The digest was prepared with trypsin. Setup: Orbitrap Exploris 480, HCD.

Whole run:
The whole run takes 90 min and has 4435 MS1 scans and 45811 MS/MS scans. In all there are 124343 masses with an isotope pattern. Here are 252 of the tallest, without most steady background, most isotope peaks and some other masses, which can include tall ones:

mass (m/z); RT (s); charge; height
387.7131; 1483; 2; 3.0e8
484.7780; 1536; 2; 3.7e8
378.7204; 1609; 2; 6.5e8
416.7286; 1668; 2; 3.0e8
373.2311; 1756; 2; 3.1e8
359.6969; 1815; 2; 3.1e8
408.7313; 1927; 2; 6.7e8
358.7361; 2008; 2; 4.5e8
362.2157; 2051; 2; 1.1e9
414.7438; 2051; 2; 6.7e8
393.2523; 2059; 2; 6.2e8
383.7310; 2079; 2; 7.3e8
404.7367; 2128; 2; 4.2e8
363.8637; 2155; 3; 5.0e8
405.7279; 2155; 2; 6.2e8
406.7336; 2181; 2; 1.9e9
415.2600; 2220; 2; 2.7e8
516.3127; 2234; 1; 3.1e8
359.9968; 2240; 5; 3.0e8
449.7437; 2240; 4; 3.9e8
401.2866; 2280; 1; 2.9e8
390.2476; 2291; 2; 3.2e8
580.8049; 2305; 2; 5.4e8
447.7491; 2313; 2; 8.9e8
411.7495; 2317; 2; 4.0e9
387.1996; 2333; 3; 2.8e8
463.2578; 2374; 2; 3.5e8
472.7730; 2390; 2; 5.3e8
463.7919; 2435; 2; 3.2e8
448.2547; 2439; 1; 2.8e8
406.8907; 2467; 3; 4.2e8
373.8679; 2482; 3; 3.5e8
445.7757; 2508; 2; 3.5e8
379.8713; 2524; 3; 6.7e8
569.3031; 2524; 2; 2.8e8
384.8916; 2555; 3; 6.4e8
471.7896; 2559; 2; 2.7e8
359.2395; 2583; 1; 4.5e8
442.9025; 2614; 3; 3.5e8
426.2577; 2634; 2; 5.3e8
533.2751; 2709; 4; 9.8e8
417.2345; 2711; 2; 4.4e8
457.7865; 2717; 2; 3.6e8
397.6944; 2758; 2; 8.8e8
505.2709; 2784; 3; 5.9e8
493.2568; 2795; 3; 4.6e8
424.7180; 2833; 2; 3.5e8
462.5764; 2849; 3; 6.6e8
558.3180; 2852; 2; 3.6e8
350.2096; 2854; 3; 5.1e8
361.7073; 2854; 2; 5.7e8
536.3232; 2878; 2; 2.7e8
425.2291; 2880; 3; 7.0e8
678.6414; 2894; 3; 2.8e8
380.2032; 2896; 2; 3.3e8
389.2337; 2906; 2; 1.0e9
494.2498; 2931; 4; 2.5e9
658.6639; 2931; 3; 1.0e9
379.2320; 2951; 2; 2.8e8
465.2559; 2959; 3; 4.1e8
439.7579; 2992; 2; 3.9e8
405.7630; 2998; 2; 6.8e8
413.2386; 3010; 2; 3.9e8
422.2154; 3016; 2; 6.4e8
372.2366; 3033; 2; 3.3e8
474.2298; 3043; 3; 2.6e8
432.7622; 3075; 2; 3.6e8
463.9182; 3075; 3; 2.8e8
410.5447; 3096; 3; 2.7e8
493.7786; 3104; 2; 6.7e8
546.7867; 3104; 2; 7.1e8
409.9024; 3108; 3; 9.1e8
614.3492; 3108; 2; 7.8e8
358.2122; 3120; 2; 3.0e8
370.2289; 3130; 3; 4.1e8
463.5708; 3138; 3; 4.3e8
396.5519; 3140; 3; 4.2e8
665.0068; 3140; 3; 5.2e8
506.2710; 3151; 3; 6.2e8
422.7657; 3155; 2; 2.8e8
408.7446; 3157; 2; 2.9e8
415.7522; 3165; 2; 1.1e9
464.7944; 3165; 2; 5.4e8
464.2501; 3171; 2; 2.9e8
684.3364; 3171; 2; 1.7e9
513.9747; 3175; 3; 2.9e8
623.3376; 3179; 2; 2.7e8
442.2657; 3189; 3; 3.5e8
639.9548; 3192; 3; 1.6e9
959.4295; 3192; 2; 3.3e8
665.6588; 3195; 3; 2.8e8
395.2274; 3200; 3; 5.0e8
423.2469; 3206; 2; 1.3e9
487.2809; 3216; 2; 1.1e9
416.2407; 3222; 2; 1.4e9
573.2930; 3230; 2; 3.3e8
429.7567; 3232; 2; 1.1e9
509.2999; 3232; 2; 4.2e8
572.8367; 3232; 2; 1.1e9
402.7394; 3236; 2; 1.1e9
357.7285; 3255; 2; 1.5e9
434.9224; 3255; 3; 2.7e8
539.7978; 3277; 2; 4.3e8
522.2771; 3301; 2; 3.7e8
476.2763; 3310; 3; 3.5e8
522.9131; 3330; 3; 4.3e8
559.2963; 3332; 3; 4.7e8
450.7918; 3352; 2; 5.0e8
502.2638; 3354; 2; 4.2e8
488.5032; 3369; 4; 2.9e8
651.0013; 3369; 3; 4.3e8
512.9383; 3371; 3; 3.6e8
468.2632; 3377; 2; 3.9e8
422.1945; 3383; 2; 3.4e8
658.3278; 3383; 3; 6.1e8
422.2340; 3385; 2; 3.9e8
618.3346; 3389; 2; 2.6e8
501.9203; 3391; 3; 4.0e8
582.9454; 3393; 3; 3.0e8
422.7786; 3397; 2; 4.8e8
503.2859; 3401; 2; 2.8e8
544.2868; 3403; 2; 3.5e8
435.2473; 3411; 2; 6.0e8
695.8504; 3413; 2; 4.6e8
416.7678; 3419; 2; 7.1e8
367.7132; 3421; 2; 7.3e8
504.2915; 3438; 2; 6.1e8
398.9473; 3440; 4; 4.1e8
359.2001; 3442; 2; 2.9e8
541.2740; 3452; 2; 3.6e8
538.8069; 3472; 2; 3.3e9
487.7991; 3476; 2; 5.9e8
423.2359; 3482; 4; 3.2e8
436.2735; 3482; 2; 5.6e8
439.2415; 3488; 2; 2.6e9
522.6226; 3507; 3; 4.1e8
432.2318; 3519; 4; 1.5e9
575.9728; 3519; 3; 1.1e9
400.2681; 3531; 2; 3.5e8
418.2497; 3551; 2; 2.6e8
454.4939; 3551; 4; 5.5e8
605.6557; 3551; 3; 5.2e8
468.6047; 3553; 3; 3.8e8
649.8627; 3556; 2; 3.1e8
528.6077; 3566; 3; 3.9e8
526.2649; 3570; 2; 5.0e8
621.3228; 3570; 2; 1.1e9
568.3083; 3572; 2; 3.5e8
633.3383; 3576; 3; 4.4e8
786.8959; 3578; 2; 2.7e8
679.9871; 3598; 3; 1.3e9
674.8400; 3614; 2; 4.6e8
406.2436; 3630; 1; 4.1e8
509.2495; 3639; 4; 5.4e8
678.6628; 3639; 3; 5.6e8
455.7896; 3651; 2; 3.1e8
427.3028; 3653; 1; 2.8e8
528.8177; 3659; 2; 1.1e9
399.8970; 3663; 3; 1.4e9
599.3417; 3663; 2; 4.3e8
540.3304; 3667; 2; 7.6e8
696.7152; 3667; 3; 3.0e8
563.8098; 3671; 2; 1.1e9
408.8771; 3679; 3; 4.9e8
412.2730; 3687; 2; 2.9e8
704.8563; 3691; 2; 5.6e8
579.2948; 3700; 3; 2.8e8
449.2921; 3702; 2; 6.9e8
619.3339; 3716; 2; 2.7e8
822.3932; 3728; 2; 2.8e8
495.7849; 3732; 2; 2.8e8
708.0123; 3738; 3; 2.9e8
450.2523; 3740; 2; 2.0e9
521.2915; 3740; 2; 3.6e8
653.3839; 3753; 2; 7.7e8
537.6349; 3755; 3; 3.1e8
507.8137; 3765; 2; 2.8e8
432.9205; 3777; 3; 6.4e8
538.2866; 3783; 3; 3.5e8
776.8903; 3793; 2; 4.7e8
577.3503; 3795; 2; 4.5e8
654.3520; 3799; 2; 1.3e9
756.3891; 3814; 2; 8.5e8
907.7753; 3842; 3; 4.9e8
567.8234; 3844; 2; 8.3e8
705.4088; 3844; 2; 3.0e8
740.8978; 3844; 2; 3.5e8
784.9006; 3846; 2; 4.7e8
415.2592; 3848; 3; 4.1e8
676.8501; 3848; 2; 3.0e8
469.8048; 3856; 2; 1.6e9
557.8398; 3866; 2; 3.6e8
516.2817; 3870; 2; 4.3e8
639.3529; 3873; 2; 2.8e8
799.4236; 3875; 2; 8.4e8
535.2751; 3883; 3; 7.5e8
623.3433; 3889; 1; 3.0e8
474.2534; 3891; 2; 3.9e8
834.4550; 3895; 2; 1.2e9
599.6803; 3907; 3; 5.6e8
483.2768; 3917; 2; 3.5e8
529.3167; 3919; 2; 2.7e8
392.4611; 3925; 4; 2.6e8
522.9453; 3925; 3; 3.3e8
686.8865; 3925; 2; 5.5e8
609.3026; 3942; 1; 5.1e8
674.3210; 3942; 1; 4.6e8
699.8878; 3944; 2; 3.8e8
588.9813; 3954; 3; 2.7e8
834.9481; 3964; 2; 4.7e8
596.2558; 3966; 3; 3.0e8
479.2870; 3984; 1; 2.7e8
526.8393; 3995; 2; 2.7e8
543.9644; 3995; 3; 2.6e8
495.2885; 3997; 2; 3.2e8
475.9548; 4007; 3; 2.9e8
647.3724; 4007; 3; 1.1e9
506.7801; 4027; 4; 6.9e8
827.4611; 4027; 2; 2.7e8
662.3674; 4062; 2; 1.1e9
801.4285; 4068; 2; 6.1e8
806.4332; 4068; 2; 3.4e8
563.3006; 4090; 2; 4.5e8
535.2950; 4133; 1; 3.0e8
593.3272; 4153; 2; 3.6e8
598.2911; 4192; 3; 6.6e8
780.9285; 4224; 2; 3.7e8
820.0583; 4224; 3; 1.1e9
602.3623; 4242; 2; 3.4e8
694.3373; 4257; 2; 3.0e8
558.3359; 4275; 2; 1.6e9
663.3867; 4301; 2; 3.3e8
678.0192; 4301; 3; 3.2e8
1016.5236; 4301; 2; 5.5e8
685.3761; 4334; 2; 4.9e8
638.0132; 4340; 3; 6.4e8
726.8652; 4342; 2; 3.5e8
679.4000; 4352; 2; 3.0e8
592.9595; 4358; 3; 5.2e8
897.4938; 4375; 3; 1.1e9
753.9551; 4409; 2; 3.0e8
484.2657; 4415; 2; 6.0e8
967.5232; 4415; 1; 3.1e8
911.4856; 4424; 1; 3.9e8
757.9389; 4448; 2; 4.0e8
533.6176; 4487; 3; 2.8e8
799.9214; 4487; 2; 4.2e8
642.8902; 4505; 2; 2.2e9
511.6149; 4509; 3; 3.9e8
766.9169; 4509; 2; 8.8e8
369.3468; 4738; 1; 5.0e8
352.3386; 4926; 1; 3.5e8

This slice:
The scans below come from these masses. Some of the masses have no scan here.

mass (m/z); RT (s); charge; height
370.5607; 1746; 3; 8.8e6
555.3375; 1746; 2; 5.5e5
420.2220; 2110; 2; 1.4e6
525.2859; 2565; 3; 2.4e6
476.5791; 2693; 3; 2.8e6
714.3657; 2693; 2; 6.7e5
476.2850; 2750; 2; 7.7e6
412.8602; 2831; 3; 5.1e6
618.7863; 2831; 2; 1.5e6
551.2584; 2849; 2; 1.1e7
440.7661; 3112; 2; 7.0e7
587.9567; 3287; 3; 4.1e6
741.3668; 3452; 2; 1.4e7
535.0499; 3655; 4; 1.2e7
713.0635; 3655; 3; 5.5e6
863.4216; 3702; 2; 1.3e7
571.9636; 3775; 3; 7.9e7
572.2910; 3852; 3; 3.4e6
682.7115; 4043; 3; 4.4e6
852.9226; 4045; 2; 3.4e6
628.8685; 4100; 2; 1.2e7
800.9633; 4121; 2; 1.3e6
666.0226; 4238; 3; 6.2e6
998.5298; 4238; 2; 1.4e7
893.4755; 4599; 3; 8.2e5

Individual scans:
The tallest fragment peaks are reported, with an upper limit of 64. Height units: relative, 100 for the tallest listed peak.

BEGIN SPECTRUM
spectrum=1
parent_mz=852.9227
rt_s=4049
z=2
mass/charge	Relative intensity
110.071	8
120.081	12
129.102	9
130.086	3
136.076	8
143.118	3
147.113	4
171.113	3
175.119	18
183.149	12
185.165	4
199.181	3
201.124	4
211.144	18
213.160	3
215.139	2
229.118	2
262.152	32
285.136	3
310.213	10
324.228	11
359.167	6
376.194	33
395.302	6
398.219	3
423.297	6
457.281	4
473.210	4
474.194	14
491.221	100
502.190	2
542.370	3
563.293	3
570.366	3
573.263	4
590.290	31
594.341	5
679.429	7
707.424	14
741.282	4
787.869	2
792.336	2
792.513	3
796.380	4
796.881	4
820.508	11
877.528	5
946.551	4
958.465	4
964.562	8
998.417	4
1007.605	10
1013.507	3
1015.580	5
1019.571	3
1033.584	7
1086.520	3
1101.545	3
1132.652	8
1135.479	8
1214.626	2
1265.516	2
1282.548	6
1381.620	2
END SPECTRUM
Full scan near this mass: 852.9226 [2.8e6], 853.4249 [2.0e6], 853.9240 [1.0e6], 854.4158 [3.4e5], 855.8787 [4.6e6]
Peptide matches:
1) LPLVFHLGSC[Trioxidation]VDNSR	0.90
Assignments: y1 = 175.119 | y2 = 262.152 | y3 = 376.194 | y4 = 491.221 | y5 = 590.290 | y6 = 741.282 | y9 = 998.417 | y10 = 1135.479 | y11 = 1282.548 | y12 = 1381.620 | y14^2 = 796.380 | b2 = 211.144 | b3 = 324.228 | b4 = 423.297 | b5 = 570.366 | b6 = 707.424 | b7 = 820.508 | b8 = 877.528 | b9 = 964.562 | b11 = 1214.626 | y3-17 = 359.167 | y4-18 = 473.210 | y4-17 = 474.194 | y5-17 = 573.263 | y11-17 = 1265.516 | y14-17^2 = 787.869 | b9-18 = 946.551 | a2 = 183.149 | a4 = 395.302 | a5 = 542.370 | a6 = 679.429 | a7 = 792.513 | internal-LG-28 = 143.118 | internal-LG = 171.113 | internal-LV-28 = 185.165 | internal-LV = 213.160 | internal-FH = 285.136 | internal-PLV = 310.213 | internal-FHL = 398.219 | internal-PLVF = 457.281 | internal-PLVFH = 594.341 | Imm-H = 110.071 | Imm-F = 120.081 | y14^2 13C = 796.881

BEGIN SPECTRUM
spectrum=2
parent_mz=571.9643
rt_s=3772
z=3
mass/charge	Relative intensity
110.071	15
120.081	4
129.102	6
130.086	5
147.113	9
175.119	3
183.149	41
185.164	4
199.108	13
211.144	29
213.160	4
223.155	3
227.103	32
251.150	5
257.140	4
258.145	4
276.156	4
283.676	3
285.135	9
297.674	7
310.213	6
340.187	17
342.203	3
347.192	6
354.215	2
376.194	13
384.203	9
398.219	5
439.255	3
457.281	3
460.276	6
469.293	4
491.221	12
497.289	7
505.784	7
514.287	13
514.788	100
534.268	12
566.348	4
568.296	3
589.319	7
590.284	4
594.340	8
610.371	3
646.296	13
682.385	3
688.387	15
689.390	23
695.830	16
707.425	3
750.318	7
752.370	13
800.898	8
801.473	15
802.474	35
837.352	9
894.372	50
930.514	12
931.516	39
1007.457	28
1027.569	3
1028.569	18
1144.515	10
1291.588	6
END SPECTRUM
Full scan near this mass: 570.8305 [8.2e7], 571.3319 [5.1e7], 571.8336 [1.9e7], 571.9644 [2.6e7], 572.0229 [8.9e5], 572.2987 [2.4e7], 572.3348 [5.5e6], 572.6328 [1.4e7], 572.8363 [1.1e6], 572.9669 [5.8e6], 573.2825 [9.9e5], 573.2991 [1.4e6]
Against scan 1, this peptide measures about 9.04 Da heavier. Recurring here: that scan's b2, b6, y1, y3, y4 and y5. Moved by the same mass, divided by the ion's charge: scan 1's y6 to 750.318, y9 to 1007.457, y10 to 1144.515, y11 to 1291.588, y14^2 to 800.898.
Peptide matches:
1) LPLVFHLGSC[Carbamidomethyl]VDNSR	0.99
Assignments: y1 = 175.119 | y3 = 376.194 | y4 = 491.221 | y5 = 590.284 | y6 = 750.318 | y7 = 837.352 | y8 = 894.372 | y9 = 1007.457 | y10 = 1144.515 | y11 = 1291.588 | y11^2 = 646.296 | y12^2 = 695.830 | y13^2 = 752.370 | y14^2 = 800.898 | y14^3 = 534.268 | b2 = 211.144 | b6 = 707.425 | b6^2 = 354.215 | a2 = 183.149 | internal-LGS = 258.145 | internal-PLV = 310.213 | internal-VFH = 384.203 | internal-FHL = 398.219 | internal-PLVF = 457.281 | internal-LVFH = 497.289 | internal-PLVFH = 594.340 | Imm-H = 110.071 | Imm-F = 120.081
Probably co-isolated: LPEIVELAEK (2+, m/z 570.83): y1 = 147.113 | y2 = 276.156 | b3 = 340.187 | y3 = 347.192 | y4 = 460.276 | y5 = 589.319 | y6 = 688.387 | y7 = 801.473 | y8 = 930.514 | y9 = 1027.569

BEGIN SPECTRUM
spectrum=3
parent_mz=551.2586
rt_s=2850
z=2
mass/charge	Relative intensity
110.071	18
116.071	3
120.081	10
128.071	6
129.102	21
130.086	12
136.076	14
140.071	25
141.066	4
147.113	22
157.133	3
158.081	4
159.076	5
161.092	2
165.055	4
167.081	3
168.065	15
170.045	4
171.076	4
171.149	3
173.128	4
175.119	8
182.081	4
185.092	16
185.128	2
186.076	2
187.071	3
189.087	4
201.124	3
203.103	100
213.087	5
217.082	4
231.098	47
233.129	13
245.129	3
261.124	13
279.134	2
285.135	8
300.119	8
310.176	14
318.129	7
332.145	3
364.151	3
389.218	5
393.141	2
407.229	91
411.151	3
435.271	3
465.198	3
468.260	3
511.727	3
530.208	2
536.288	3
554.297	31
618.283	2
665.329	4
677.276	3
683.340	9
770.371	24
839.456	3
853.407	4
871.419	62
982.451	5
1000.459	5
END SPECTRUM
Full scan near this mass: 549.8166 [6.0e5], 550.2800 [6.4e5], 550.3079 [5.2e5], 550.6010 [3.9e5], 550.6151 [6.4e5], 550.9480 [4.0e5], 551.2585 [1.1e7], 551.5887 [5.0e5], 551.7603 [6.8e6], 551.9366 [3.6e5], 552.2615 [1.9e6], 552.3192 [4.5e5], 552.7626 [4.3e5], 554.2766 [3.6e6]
Peptide matches:
1) TETSEFPYK	0.99
Assignments: y1 = 147.113 | y2 = 310.176 | y3 = 407.229 | y4 = 554.297 | y5 = 683.340 | y6 = 770.371 | y7 = 871.419 | y8 = 1000.459 | b2 = 231.098 | b3 = 332.145 | y1-18 = 129.102 | y1-17 = 130.086 | y3-18 = 389.218 | y4-18 = 536.288 | y5-18 = 665.329 | y7-18 = 853.407 | y8-18 = 982.451 | b2-18 = 213.087 | b5-18 = 530.208 | b6-18 = 677.276 | a2 = 203.103 | internal-TS-28 = 161.092 | internal-TS-18 = 171.076 | internal-TS = 189.087 | internal-SE = 217.082 | internal-PY-28 = 233.129 | internal-FP = 245.129 | internal-PY = 261.124 | internal-ETS-18 = 300.119 | internal-ETS = 318.129 | internal-SEF = 364.151 | internal-TSEF = 465.198 | Imm-F = 120.081 | Imm-Y = 136.076

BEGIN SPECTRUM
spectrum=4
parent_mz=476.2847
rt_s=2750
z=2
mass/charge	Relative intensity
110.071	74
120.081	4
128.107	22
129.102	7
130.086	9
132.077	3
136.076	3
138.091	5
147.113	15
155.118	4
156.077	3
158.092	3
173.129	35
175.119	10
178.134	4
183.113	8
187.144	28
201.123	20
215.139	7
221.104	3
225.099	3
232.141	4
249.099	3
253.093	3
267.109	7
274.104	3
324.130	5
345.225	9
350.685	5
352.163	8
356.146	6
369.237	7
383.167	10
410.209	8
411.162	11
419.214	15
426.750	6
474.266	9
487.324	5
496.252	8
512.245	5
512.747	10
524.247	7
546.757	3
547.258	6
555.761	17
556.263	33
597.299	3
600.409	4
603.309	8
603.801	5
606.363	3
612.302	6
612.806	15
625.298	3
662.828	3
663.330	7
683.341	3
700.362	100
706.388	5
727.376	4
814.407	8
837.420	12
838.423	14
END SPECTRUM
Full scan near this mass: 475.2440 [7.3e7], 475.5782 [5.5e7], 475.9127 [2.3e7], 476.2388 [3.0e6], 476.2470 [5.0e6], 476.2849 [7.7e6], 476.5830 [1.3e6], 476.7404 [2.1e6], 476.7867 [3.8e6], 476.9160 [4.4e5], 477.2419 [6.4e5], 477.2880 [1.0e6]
Peptide matches:
1) VDHIGIAVK	0.99
Assignments: y1 = 147.113 | y5 = 487.324 | y6 = 600.409 | y7^2 = 369.237 | y8^2 = 426.750 | b3 = 352.163 | b7 = 706.388 | y1-18 = 129.102 | y1-17 = 130.086 | Imm-H = 110.071
Probably co-isolated: VTLSGEHPEELGR (3+, m/z 475.24): y1 = 175.119 | b2 = 201.123 | y2 = 232.141 | y3 = 345.225 | y4 = 474.266 | y5 = 603.309 | y6 = 700.362 | y7 = 837.420

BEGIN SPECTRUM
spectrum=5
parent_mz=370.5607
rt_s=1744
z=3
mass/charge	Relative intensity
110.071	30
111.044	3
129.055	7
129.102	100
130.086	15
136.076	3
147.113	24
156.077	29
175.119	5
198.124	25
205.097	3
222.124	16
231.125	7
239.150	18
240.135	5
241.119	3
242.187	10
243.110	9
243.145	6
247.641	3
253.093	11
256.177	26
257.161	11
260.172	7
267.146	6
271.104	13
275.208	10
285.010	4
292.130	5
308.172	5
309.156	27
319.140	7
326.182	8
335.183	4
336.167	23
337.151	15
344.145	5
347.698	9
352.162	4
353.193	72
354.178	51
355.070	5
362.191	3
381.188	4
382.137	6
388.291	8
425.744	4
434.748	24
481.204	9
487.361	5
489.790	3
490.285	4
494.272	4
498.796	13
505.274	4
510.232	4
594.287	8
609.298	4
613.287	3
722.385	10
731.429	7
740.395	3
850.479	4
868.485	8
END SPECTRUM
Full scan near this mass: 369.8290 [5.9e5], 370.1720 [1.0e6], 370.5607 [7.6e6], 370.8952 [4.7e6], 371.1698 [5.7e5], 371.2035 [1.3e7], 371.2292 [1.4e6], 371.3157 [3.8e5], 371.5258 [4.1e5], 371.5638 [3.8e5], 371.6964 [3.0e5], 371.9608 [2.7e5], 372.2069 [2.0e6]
Peptide matches:
1) IKHDEVLKK	0.99
Assignments: y1 = 147.113 | y2 = 275.208 | y3 = 388.291 | y4 = 487.361 | y6 = 731.429 | y7 = 868.485 | y7^2 = 434.748 | y8^2 = 498.796 | b2 = 242.187 | b4 = 494.272 | b4^2 = 247.641 | b6 = 722.385 | y1-18 = 129.102 | y1-17 = 130.086 | y7-18 = 850.479 | y7-18^2 = 425.744 | y8-18^2 = 489.790 | y8-17^2 = 490.285 | internal-DEV = 344.145 | internal-KHD = 381.188 | internal-HDE = 382.137 | internal-HDEV = 481.204 | internal-KHDE = 510.232 | Imm-H = 110.071

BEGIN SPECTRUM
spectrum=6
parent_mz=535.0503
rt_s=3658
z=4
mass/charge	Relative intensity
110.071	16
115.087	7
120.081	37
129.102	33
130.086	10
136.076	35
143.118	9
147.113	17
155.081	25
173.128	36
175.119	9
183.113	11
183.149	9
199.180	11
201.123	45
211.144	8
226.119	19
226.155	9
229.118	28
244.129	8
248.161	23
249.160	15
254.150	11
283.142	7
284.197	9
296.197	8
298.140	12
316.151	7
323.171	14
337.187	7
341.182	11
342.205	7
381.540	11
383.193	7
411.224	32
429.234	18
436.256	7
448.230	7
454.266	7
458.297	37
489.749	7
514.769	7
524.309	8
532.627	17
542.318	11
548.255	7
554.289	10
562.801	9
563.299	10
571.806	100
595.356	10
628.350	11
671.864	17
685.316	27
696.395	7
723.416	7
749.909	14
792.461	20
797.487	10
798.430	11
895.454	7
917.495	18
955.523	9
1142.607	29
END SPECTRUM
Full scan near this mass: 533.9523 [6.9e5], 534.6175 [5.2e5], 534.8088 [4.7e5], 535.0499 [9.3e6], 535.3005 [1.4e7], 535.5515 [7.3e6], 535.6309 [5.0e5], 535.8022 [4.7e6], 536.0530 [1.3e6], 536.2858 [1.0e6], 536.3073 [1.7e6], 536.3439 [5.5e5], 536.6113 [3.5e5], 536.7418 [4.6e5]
Peptide matches:
1) LDISLPGVSLPQGHQHPLTK	0.99
Assignments: y1 = 147.113 | y2 = 248.161 | y4 = 458.297 | y5 = 595.356 | y6 = 723.416 | y8 = 917.495 | y10 = 1142.607 | y10^2 = 571.806 | y10^3 = 381.540 | y11^2 = 628.350 | y12^2 = 671.864 | y14^2 = 749.909 | y15^2 = 798.430 | y15^3 = 532.627 | b2 = 229.118 | b3 = 342.205 | b4 = 429.234 | b5 = 542.318 | b7 = 696.395 | y1-18 = 129.102 | y1-17 = 130.086 | y9-17^2 = 514.769 | y10-18^2 = 562.801 | y10-17^2 = 563.299 | b4-18 = 411.224 | b5-18 = 524.309 | a2 = 201.123 | internal-PG = 155.081 | internal-LP-28 = 183.149 | internal-LP = 211.144 | internal-PQ = 226.119 | internal-GVS = 244.129 | internal-PGV = 254.150 | internal-PQG = 283.142 | internal-DIS-18 = 298.140 | internal-DIS = 316.151 | internal-PGVS = 341.182 | internal-PGVSL = 454.266 | internal-PQGHQ = 548.255 | internal-PQGHQH = 685.316 | Imm-H = 110.071

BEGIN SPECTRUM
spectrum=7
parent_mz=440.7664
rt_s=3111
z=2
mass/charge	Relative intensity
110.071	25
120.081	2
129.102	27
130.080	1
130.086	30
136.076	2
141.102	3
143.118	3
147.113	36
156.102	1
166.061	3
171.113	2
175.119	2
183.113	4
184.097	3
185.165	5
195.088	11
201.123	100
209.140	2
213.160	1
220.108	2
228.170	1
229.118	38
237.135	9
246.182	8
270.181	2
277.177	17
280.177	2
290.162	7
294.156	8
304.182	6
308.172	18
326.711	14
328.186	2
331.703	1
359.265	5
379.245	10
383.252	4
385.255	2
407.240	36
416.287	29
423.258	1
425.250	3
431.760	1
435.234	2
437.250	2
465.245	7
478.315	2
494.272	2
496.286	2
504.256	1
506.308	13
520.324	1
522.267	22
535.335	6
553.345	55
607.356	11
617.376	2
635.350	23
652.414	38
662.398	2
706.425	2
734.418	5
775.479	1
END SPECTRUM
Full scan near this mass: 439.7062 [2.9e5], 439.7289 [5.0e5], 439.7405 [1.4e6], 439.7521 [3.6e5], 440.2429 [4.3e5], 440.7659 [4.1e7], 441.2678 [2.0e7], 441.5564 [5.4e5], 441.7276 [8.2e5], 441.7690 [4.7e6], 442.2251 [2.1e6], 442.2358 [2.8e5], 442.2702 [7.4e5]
Peptide matches:
1) DLVHGLVK	0.99
Assignments: y1 = 147.113 | y2 = 246.182 | y3 = 359.265 | y4 = 416.287 | y5 = 553.345 | y5^2 = 277.177 | y6 = 652.414 | y6^2 = 326.711 | y7^2 = 383.252 | b2 = 229.118 | b3 = 328.186 | b4 = 465.245 | b5 = 522.267 | b6 = 635.350 | b7 = 734.418 | y1-18 = 129.102 | y1-17 = 130.086 | y2-18 = 228.170 | b5-18 = 504.256 | a2 = 201.123 | a4 = 437.250 | a5 = 494.272 | a6 = 607.356 | a7 = 706.425 | precursor-18^2 = 431.760 | internal-GL-28 = 143.118 | internal-GL = 171.113 | internal-LV-28 = 185.165 | internal-HG = 195.088 | internal-VH-28 = 209.140 | internal-LV = 213.160 | internal-VH = 237.135 | internal-GLV = 270.181 | internal-VHG = 294.156 | internal-HGL = 308.172 | internal-LVHG = 407.240 | Imm-H = 110.071

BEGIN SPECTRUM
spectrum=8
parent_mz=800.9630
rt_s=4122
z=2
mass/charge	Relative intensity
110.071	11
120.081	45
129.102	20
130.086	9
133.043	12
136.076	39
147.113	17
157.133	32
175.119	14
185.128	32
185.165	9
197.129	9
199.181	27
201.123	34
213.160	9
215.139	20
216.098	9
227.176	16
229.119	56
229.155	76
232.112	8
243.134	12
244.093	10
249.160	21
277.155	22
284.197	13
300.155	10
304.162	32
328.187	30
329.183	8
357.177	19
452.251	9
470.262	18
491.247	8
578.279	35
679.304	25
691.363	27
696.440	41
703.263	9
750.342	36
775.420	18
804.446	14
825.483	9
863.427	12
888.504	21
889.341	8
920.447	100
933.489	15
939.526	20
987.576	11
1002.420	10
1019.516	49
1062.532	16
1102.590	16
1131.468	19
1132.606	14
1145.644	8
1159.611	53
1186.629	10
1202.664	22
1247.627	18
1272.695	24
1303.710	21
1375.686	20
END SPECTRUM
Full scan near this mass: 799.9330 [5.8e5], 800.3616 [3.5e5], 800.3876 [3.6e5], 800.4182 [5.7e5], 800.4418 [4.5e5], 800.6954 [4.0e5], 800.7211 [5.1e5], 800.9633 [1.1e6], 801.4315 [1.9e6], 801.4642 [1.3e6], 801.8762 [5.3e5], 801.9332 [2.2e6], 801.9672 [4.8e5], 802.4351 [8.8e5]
Peptide matches:
1) AILTGGTVITEDLGLK	0.90
Assignments: y1 = 147.113 | y7 = 775.420 | y8 = 888.504 | y9 = 987.576 | y11 = 1145.644 | y12 = 1202.664 | y13 = 1303.710 | b2 = 185.128 | y1-18 = 129.102 | y1-17 = 130.086 | a2 = 157.133

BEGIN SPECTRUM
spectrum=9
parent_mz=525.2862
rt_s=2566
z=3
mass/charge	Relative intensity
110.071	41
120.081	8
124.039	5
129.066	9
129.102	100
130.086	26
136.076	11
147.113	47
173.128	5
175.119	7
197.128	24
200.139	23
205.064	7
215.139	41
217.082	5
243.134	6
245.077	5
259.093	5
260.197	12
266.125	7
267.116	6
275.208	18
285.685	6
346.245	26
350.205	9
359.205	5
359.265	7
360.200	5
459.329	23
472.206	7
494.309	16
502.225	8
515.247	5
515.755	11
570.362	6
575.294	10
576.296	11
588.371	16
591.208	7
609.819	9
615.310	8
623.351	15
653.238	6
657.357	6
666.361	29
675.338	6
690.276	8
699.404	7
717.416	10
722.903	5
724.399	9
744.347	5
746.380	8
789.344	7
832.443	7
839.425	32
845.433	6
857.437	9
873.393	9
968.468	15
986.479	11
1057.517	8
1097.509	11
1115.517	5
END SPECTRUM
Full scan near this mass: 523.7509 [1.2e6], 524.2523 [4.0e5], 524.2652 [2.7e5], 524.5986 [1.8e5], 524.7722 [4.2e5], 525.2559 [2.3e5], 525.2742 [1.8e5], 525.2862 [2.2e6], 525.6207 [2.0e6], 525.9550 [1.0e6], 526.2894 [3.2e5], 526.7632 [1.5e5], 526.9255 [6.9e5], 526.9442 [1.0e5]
Peptide matches:
1) EILRETDEEIAKK	0.99
Assignments: y1 = 147.113 | y2 = 275.208 | y3 = 346.245 | y4 = 459.329 | y5 = 588.371 | y6 = 717.416 | y7 = 832.443 | y10^2 = 609.819 | y11^2 = 666.361 | y12^2 = 722.903 | b2 = 243.134 | b7 = 857.437 | b8 = 986.479 | b9 = 1115.517 | y1-18 = 129.102 | y1-17 = 130.086 | y5-18 = 570.362 | y5-18^2 = 285.685 | y6-18 = 699.404 | y6-18^2 = 350.205 | y11-18^2 = 657.357 | b4-18 = 494.309 | b5-18 = 623.351 | b6-18 = 724.399 | b7-18 = 839.425 | b8-18 = 968.468 | b9-18 = 1097.509 | a2 = 215.139 | internal-AK = 200.139 | internal-TD = 217.082 | internal-DE = 245.077 | internal-EE = 259.093 | internal-RETD = 502.225

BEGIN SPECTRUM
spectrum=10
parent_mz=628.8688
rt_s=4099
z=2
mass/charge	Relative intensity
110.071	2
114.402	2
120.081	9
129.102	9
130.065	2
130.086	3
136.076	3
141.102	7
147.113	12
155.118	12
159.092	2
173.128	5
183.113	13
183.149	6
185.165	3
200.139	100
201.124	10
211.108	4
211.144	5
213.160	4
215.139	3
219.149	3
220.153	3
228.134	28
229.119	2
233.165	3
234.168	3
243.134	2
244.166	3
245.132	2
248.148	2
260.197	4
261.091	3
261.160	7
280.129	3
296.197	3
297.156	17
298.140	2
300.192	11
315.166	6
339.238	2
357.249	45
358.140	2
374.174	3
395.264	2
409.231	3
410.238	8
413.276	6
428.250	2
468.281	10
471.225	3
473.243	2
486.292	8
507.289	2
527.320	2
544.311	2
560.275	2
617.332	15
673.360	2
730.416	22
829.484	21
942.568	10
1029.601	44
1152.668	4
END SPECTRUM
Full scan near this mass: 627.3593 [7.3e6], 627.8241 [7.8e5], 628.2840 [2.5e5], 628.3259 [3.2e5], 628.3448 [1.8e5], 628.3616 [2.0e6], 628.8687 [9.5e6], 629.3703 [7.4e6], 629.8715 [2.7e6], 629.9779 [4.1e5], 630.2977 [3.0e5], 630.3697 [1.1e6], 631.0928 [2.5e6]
Peptide matches:
1) NISLVIMEPIK	0.99
Assignments: y1 = 147.113 | y2 = 260.197 | y3 = 357.249 | y4 = 486.292 | y5 = 617.332 | y6 = 730.416 | y7 = 829.484 | y8 = 942.568 | y9 = 1029.601 | b2 = 228.134 | b3 = 315.166 | b4 = 428.250 | b5 = 527.320 | y1-18 = 129.102 | y1-17 = 130.086 | y3-18 = 339.238 | y4-18 = 468.281 | b2-17 = 211.108 | b3-18 = 297.156 | b3-17 = 298.140 | b4-18 = 410.238 | a2 = 200.139 | internal-IS-28 = 173.128 | internal-IS-18 = 183.113 | internal-PI-28 = 183.149 | internal-LV-28 = 185.165 | internal-IS = 201.124 | internal-PI = 211.144 | internal-LV = 213.160 | internal-IM = 245.132 | internal-ME = 261.091 | internal-SLV = 300.192 | internal-MEP = 358.140 | internal-IME = 374.174 | internal-ISLV = 413.276 | internal-IMEP = 471.225 | internal-VIME = 473.243

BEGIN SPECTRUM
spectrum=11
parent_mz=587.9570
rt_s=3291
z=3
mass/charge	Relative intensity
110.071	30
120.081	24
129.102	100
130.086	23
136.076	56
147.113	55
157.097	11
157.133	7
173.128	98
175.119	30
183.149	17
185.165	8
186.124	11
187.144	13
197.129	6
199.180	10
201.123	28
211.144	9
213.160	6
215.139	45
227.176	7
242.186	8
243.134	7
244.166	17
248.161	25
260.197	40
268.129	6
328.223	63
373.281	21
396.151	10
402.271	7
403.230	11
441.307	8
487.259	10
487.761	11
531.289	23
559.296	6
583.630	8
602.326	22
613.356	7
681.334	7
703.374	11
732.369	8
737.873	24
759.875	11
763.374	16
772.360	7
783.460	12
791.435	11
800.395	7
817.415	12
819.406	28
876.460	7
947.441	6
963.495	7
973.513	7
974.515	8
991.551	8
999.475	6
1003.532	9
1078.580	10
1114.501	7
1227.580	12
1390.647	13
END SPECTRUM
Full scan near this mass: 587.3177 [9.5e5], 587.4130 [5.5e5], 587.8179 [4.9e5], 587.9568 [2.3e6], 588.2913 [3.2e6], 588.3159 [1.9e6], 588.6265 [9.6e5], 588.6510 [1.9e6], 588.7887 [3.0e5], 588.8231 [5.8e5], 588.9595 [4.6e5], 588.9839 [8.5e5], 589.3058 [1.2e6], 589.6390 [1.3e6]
Peptide matches:
1) SIEEHYTEEELAAIK	0.80
Assignments: y1 = 147.113 | y2 = 260.197 | y4 = 402.271 | y9 = 1003.532 | b2 = 201.123 | y1-18 = 129.102 | y1-17 = 130.086 | y2-18 = 242.186 | a2 = 173.128 | internal-EEH = 396.151 | Imm-H = 110.071 | Imm-Y = 136.076

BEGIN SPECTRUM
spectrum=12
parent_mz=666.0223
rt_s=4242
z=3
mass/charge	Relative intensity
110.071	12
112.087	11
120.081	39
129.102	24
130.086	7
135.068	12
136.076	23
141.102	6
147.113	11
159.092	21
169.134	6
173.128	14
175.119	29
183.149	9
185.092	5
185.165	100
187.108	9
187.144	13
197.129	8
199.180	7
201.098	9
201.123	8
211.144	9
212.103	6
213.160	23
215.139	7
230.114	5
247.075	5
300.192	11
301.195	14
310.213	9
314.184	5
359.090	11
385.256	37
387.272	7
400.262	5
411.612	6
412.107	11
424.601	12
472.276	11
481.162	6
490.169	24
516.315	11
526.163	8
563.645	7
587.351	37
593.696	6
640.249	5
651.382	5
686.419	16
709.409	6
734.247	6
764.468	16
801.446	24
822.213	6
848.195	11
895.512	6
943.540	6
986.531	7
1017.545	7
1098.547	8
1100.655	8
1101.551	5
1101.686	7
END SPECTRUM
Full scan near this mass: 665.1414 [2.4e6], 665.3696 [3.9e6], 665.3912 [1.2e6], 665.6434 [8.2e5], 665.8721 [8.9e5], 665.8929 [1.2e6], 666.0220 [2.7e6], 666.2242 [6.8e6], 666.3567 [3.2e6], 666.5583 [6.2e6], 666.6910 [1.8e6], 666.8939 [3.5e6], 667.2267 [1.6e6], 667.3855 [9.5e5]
Peptide matches:
1) IPVIGAGGVMDGQDVAEVLR	0.99
Assignments: y1 = 175.119 | y3 = 387.272 | y4 = 516.315 | y5 = 587.351 | y6 = 686.419 | y7 = 801.446 | y9 = 986.531 | y10 = 1101.551 | b2 = 211.144 | b3 = 310.213 | b9 = 764.468 | b10 = 895.512 | a2 = 183.149 | Imm-R-17 = 112.087

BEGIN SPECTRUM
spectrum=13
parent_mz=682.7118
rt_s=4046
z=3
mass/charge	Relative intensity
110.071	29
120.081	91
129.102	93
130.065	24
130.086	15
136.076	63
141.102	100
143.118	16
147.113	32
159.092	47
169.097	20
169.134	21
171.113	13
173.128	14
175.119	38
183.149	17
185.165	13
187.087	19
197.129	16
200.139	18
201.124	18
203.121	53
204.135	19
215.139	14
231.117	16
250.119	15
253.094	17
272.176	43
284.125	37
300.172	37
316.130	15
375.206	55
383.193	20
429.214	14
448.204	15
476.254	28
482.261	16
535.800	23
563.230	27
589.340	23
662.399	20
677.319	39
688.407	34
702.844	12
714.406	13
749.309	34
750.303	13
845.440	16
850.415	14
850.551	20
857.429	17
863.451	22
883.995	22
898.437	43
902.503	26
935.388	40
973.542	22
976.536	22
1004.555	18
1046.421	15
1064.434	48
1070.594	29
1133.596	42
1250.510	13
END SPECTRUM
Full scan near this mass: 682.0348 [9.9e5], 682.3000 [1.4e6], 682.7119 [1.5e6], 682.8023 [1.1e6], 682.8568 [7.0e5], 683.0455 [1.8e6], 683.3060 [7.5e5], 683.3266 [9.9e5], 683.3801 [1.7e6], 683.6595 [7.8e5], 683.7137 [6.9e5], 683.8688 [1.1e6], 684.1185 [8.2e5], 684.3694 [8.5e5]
Peptide matches:
1) IKEEYLSLPADVVITPMK	0.99
Assignments: y1 = 147.113 | y3 = 375.206 | y4 = 476.254 | y5 = 589.340 | y6 = 688.407 | y8 = 902.503 | y9 = 973.542 | y10 = 1070.594 | y10^2 = 535.800 | b7 = 863.451 | b8 = 976.536 | y1-18 = 129.102 | y1-17 = 130.086 | b4-18 = 482.261 | b7-18 = 845.440 | internal-PAD = 284.125 | internal-PADV = 383.193 | Imm-Y = 136.076

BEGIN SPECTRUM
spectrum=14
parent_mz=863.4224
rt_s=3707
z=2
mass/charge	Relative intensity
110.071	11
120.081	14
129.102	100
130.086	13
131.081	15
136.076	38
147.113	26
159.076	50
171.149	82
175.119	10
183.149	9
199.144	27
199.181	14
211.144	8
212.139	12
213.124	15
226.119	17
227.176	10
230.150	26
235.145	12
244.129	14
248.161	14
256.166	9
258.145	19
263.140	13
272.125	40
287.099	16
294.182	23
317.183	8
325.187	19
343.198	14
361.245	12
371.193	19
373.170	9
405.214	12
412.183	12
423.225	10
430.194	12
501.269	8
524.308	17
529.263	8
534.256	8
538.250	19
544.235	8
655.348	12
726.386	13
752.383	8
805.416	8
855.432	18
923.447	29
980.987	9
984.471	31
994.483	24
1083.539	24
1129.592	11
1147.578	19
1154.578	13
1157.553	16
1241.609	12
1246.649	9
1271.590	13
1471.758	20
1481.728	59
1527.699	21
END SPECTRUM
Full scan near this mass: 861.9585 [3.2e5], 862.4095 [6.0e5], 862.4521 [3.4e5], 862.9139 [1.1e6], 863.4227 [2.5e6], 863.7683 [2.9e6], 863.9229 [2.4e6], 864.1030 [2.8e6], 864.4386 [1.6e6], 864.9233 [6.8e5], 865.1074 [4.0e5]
Peptide matches:
1) VVGGGDSAVEEAMYLTK	0.99
Assignments: y1 = 147.113 | y2 = 248.161 | y3 = 361.245 | y4 = 524.308 | y5 = 655.348 | y6 = 726.386 | y7 = 855.432 | y8 = 984.471 | y9 = 1083.539 | y10 = 1154.578 | y11 = 1241.609 | y15 = 1527.699 | b2 = 199.144 | b3 = 256.166 | y1-18 = 129.102 | y1-17 = 130.086 | y2-18 = 230.150 | a2 = 171.149 | internal-SAV = 258.145 | internal-GGGD = 287.099 | internal-DSAV = 373.170 | Imm-Y = 136.076

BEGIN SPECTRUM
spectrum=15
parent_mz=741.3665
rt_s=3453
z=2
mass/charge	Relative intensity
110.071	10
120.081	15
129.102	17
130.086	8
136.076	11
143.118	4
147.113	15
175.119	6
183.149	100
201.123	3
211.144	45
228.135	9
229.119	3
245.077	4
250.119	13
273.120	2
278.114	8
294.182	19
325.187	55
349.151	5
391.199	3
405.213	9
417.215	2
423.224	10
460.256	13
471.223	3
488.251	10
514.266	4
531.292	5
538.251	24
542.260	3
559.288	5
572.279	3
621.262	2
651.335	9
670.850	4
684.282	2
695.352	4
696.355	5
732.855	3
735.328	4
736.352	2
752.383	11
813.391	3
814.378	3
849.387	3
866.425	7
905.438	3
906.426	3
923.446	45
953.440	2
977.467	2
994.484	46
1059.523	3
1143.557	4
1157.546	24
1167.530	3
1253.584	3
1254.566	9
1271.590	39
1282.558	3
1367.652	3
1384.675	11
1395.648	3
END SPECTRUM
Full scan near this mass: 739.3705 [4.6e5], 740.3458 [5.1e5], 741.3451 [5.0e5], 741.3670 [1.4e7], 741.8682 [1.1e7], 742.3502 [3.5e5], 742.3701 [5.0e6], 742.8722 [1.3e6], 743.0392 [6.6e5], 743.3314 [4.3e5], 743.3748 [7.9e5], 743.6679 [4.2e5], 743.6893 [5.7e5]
Peptide matches: no confident match

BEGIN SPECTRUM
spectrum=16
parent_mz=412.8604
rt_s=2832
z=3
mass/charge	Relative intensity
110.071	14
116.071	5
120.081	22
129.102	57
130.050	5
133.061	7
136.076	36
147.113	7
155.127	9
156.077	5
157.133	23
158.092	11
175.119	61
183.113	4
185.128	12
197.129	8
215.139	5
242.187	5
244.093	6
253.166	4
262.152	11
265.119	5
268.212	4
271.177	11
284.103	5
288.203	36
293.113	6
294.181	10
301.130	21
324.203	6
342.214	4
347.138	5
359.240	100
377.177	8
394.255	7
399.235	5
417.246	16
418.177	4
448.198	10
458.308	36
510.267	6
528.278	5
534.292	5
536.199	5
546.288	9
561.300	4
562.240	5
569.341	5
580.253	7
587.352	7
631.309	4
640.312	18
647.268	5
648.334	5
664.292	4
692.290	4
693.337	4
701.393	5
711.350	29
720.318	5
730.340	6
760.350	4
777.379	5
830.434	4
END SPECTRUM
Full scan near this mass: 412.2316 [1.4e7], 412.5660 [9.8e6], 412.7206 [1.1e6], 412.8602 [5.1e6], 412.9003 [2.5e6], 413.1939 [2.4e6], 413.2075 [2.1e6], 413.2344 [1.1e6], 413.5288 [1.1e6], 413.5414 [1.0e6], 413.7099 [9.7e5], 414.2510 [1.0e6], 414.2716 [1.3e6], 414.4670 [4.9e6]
Peptide matches:
1) YHFNEEELR	0.99
Assignments: y1 = 175.119 | y2 = 288.203 | y3 = 417.246 | y4 = 546.288 | b2 = 301.130 | b3 = 448.198 | b4 = 562.240 | y1-17 = 158.092 | y2-17 = 271.177 | y3-18 = 399.235 | y4-18 = 528.278 | Imm-H = 110.071 | Imm-F = 120.081 | Imm-Y = 136.076

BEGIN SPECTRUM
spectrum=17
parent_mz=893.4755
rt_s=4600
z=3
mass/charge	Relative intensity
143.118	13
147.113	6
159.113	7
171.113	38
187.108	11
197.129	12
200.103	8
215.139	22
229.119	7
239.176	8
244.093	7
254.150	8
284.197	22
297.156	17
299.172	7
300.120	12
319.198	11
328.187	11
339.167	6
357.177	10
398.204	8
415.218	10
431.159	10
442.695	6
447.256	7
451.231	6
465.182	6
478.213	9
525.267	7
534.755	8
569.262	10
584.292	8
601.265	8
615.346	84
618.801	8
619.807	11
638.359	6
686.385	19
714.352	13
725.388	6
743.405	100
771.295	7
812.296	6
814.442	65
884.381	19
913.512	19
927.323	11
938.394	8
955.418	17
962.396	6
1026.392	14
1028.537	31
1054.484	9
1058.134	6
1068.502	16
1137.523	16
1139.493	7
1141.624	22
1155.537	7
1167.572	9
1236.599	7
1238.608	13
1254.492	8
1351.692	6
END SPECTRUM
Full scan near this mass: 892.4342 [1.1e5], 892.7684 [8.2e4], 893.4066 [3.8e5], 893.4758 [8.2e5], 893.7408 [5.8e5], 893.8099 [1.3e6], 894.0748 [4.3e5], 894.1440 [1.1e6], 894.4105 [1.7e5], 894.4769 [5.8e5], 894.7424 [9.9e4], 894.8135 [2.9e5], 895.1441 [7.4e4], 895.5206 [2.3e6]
Peptide matches:
1) AVIPSDMPENLALSVLDVAGAPAQTAK	0.99
Assignments: y1 = 147.113 | y3 = 319.198 | y4 = 447.256 | y6 = 615.346 | y7 = 686.385 | y8 = 743.405 | y9 = 814.442 | y10 = 913.512 | y11 = 1028.537 | y12 = 1141.624 | b2 = 171.113 | b3 = 284.197 | b7 = 714.352 | b10 = 1054.484 | b11 = 1167.572 | b12 = 1238.608 | b13 = 1351.692 | y6-18^2 = 299.172 | y8-18 = 725.388 | a2 = 143.118 | internal-SV-28 = 159.113 | internal-SV = 187.108 | internal-AQ = 200.103 | internal-LD = 229.119 | internal-EN = 244.093 | internal-PAQ = 297.156 | internal-PSD = 300.120 | internal-VLD = 328.187 | internal-ENL-18 = 339.167 | internal-ENL = 357.177 | internal-PAQT = 398.204 | internal-SVLD = 415.218 | internal-PSDM = 431.159 | internal-PENLA = 525.267

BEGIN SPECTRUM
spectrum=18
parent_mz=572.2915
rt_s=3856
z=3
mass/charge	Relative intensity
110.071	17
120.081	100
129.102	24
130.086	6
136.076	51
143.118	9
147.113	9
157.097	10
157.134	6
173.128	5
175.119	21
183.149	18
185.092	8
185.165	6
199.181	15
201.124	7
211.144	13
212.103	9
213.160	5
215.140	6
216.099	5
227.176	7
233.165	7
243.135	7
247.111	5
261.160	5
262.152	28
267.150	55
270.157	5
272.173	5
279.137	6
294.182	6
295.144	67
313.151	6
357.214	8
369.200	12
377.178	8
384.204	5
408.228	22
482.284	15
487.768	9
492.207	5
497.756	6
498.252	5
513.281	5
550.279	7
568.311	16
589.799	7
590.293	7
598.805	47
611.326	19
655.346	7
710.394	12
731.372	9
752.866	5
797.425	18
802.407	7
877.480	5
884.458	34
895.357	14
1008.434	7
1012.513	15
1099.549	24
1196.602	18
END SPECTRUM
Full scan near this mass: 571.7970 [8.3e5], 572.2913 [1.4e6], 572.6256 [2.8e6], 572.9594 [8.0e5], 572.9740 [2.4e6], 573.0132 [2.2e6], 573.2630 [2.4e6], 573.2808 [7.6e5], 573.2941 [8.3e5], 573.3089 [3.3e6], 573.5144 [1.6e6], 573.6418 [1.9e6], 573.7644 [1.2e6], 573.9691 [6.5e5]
Against scan 2, the neutral mass is about 0.98 Da heavier. The peaks in common include that scan's b2 and y1. Shifted by that mass, divided by the ion's charge: scan 2's y3 to 377.178, y4 to 492.207, y8 to 895.357, y9 to 1008.434, y13^2 to 752.866.
Peptide matches:
1) LPLVFHLGSC[Carbamidomethyl]VDN[Deamidated]SR	0.90
Assignments: y1 = 175.119 | y2 = 262.152 | y3 = 377.178 | y4 = 492.207 | y8 = 895.357 | y9 = 1008.434 | y13^2 = 752.866 | b2 = 211.144 | a2 = 183.149 | internal-VFH = 384.204 | Imm-H = 110.071 | Imm-F = 120.081

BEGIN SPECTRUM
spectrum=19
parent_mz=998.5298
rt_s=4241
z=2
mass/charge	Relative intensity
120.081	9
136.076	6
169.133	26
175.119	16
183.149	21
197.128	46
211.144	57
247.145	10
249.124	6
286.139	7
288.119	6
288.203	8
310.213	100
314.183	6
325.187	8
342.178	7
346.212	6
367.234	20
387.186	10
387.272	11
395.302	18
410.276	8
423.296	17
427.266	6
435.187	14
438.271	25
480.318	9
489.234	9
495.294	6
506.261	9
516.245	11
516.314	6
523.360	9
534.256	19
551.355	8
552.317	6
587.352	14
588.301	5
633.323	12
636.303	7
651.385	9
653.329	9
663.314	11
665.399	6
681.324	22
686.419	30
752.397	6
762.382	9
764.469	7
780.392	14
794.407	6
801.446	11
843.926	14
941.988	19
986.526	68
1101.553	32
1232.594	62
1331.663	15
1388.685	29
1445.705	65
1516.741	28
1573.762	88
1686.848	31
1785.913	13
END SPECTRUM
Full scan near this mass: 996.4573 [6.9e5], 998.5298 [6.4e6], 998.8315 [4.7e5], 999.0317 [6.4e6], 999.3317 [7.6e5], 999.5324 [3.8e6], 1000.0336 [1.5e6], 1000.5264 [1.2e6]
The same neutral mass as scan 12, at another charge and at about the same time. Recurring here: that scan's y1, y3, y4, y5, y6, y7, y9 and y10.
Peptide matches:
1) IPVIGAGGVMDGQDVAEVLR	0.99
Assignments: y1 = 175.119 | y2 = 288.203 | y3 = 387.272 | y4 = 516.314 | y5 = 587.352 | y6 = 686.419 | y7 = 801.446 | y9 = 986.526 | y10 = 1101.553 | y11 = 1232.594 | y12 = 1331.663 | y13 = 1388.685 | y14 = 1445.705 | y15 = 1516.741 | y16 = 1573.762 | y17 = 1686.848 | y17^2 = 843.926 | y18 = 1785.913 | y19^2 = 941.988 | b2 = 211.144 | b3 = 310.213 | b4 = 423.296 | b5 = 480.318 | b6 = 551.355 | b8 = 665.399 | b9 = 764.469 | a2 = 183.149 | a4 = 395.302 | a6 = 523.360 | internal-PV-28 = 169.133 | internal-PV = 197.128 | internal-DVA = 286.139 | internal-PVIG = 367.234 | internal-PVIGA = 438.271 | internal-PVIGAG = 495.294

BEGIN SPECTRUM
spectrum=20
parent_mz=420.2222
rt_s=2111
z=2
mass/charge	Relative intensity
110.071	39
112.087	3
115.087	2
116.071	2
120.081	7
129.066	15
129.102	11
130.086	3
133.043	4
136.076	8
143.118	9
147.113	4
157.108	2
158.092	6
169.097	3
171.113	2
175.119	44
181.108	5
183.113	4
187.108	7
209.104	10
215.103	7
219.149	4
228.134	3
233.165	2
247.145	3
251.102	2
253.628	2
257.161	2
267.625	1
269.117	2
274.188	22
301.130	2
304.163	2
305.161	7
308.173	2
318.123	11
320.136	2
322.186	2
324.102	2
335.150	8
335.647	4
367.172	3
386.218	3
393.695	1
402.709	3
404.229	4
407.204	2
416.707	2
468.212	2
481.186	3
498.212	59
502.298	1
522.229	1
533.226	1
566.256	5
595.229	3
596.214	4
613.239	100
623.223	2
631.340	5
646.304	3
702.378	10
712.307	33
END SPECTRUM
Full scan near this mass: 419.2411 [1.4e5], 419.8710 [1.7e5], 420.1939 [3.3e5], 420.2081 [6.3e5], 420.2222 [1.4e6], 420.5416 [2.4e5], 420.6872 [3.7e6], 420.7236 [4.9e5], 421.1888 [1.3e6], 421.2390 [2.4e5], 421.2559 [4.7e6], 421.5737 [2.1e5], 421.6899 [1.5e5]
Peptide matches:
1) HAEIDVR	0.98
Assignments: y1 = 175.119 | y2 = 274.188 | y4 = 502.298 | y5 = 631.340 | y6 = 702.378 | b2 = 209.104 | b5 = 566.256 | y1-18 = 157.108 | y1-17 = 158.092 | y2-17 = 257.161 | b3-18 = 320.136 | a2 = 181.108 | Imm-H = 110.071 | Imm-R-17 = 112.087

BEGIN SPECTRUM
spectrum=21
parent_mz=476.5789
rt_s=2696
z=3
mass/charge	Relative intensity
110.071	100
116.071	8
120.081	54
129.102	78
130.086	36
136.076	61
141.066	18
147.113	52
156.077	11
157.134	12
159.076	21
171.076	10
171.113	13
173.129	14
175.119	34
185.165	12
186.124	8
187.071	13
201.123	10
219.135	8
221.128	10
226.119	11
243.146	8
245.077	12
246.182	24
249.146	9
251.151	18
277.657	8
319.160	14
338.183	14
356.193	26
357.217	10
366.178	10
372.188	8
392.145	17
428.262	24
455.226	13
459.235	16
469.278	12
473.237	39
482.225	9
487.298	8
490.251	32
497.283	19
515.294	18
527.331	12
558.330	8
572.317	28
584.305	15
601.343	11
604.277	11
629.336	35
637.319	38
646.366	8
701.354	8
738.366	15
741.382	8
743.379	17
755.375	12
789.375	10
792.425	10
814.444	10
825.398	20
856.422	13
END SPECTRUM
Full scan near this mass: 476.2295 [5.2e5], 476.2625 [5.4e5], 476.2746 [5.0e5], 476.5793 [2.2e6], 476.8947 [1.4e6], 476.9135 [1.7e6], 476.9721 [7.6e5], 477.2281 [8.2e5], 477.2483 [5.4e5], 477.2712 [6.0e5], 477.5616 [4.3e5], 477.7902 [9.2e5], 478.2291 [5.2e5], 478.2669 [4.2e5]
Peptide matches:
1) RLTGSGGNTDIHSL	0.99
Assignments: y2 = 219.135 | y3 = 356.193 | y4 = 469.278 | y5 = 584.305 | y8 = 856.422 | b3^2 = 186.124 | b4 = 428.262 | b5 = 515.294 | b6 = 572.317 | b7 = 629.336 | b8 = 743.379 | y2-18 = 201.123 | y3-18 = 338.183 | b5-18 = 497.283 | b5-18^2 = 249.146 | b6-18^2 = 277.657 | a5 = 487.298 | a7 = 601.343 | internal-DIH = 366.178 | Imm-H = 110.071

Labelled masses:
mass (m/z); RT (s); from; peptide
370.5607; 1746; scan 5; IKHDEVLKK
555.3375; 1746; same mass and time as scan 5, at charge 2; IKHDEVLKK
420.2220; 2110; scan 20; HAEIDVR
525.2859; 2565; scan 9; EILRETDEEIAKK
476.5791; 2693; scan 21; RLTGSGGNTDIHSL
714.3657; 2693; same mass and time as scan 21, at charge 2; RLTGSGGNTDIHSL
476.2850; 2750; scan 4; VDHIGIAVK
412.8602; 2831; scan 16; YHFNEEELR
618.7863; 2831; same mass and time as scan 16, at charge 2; YHFNEEELR
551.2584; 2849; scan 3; TETSEFPYK
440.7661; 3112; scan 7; DLVHGLVK
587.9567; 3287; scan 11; SIEEHYTEEELAAIK (uncertain)
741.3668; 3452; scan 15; unknown
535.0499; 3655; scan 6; LDISLPGVSLPQGHQHPLTK
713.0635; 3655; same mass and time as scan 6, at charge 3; LDISLPGVSLPQGHQHPLTK
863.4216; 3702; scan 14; VVGGGDSAVEEAMYLTK
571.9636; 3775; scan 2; LPLVFHLGSC[Carbamidomethyl]VDNSR
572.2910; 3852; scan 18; LPLVFHLGSC[Carbamidomethyl]VDN[Deamidated]SR
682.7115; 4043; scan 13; IKEEYLSLPADVVITPMK
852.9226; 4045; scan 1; LPLVFHLGSC[Trioxidation]VDNSR
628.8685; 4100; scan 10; NISLVIMEPIK
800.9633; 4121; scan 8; AILTGGTVITEDLGLK
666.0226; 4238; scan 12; IPVIGAGGVMDGQDVAEVLR
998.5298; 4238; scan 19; IPVIGAGGVMDGQDVAEVLR
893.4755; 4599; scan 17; AVIPSDMPENLALSVLDVAGAPAQTAK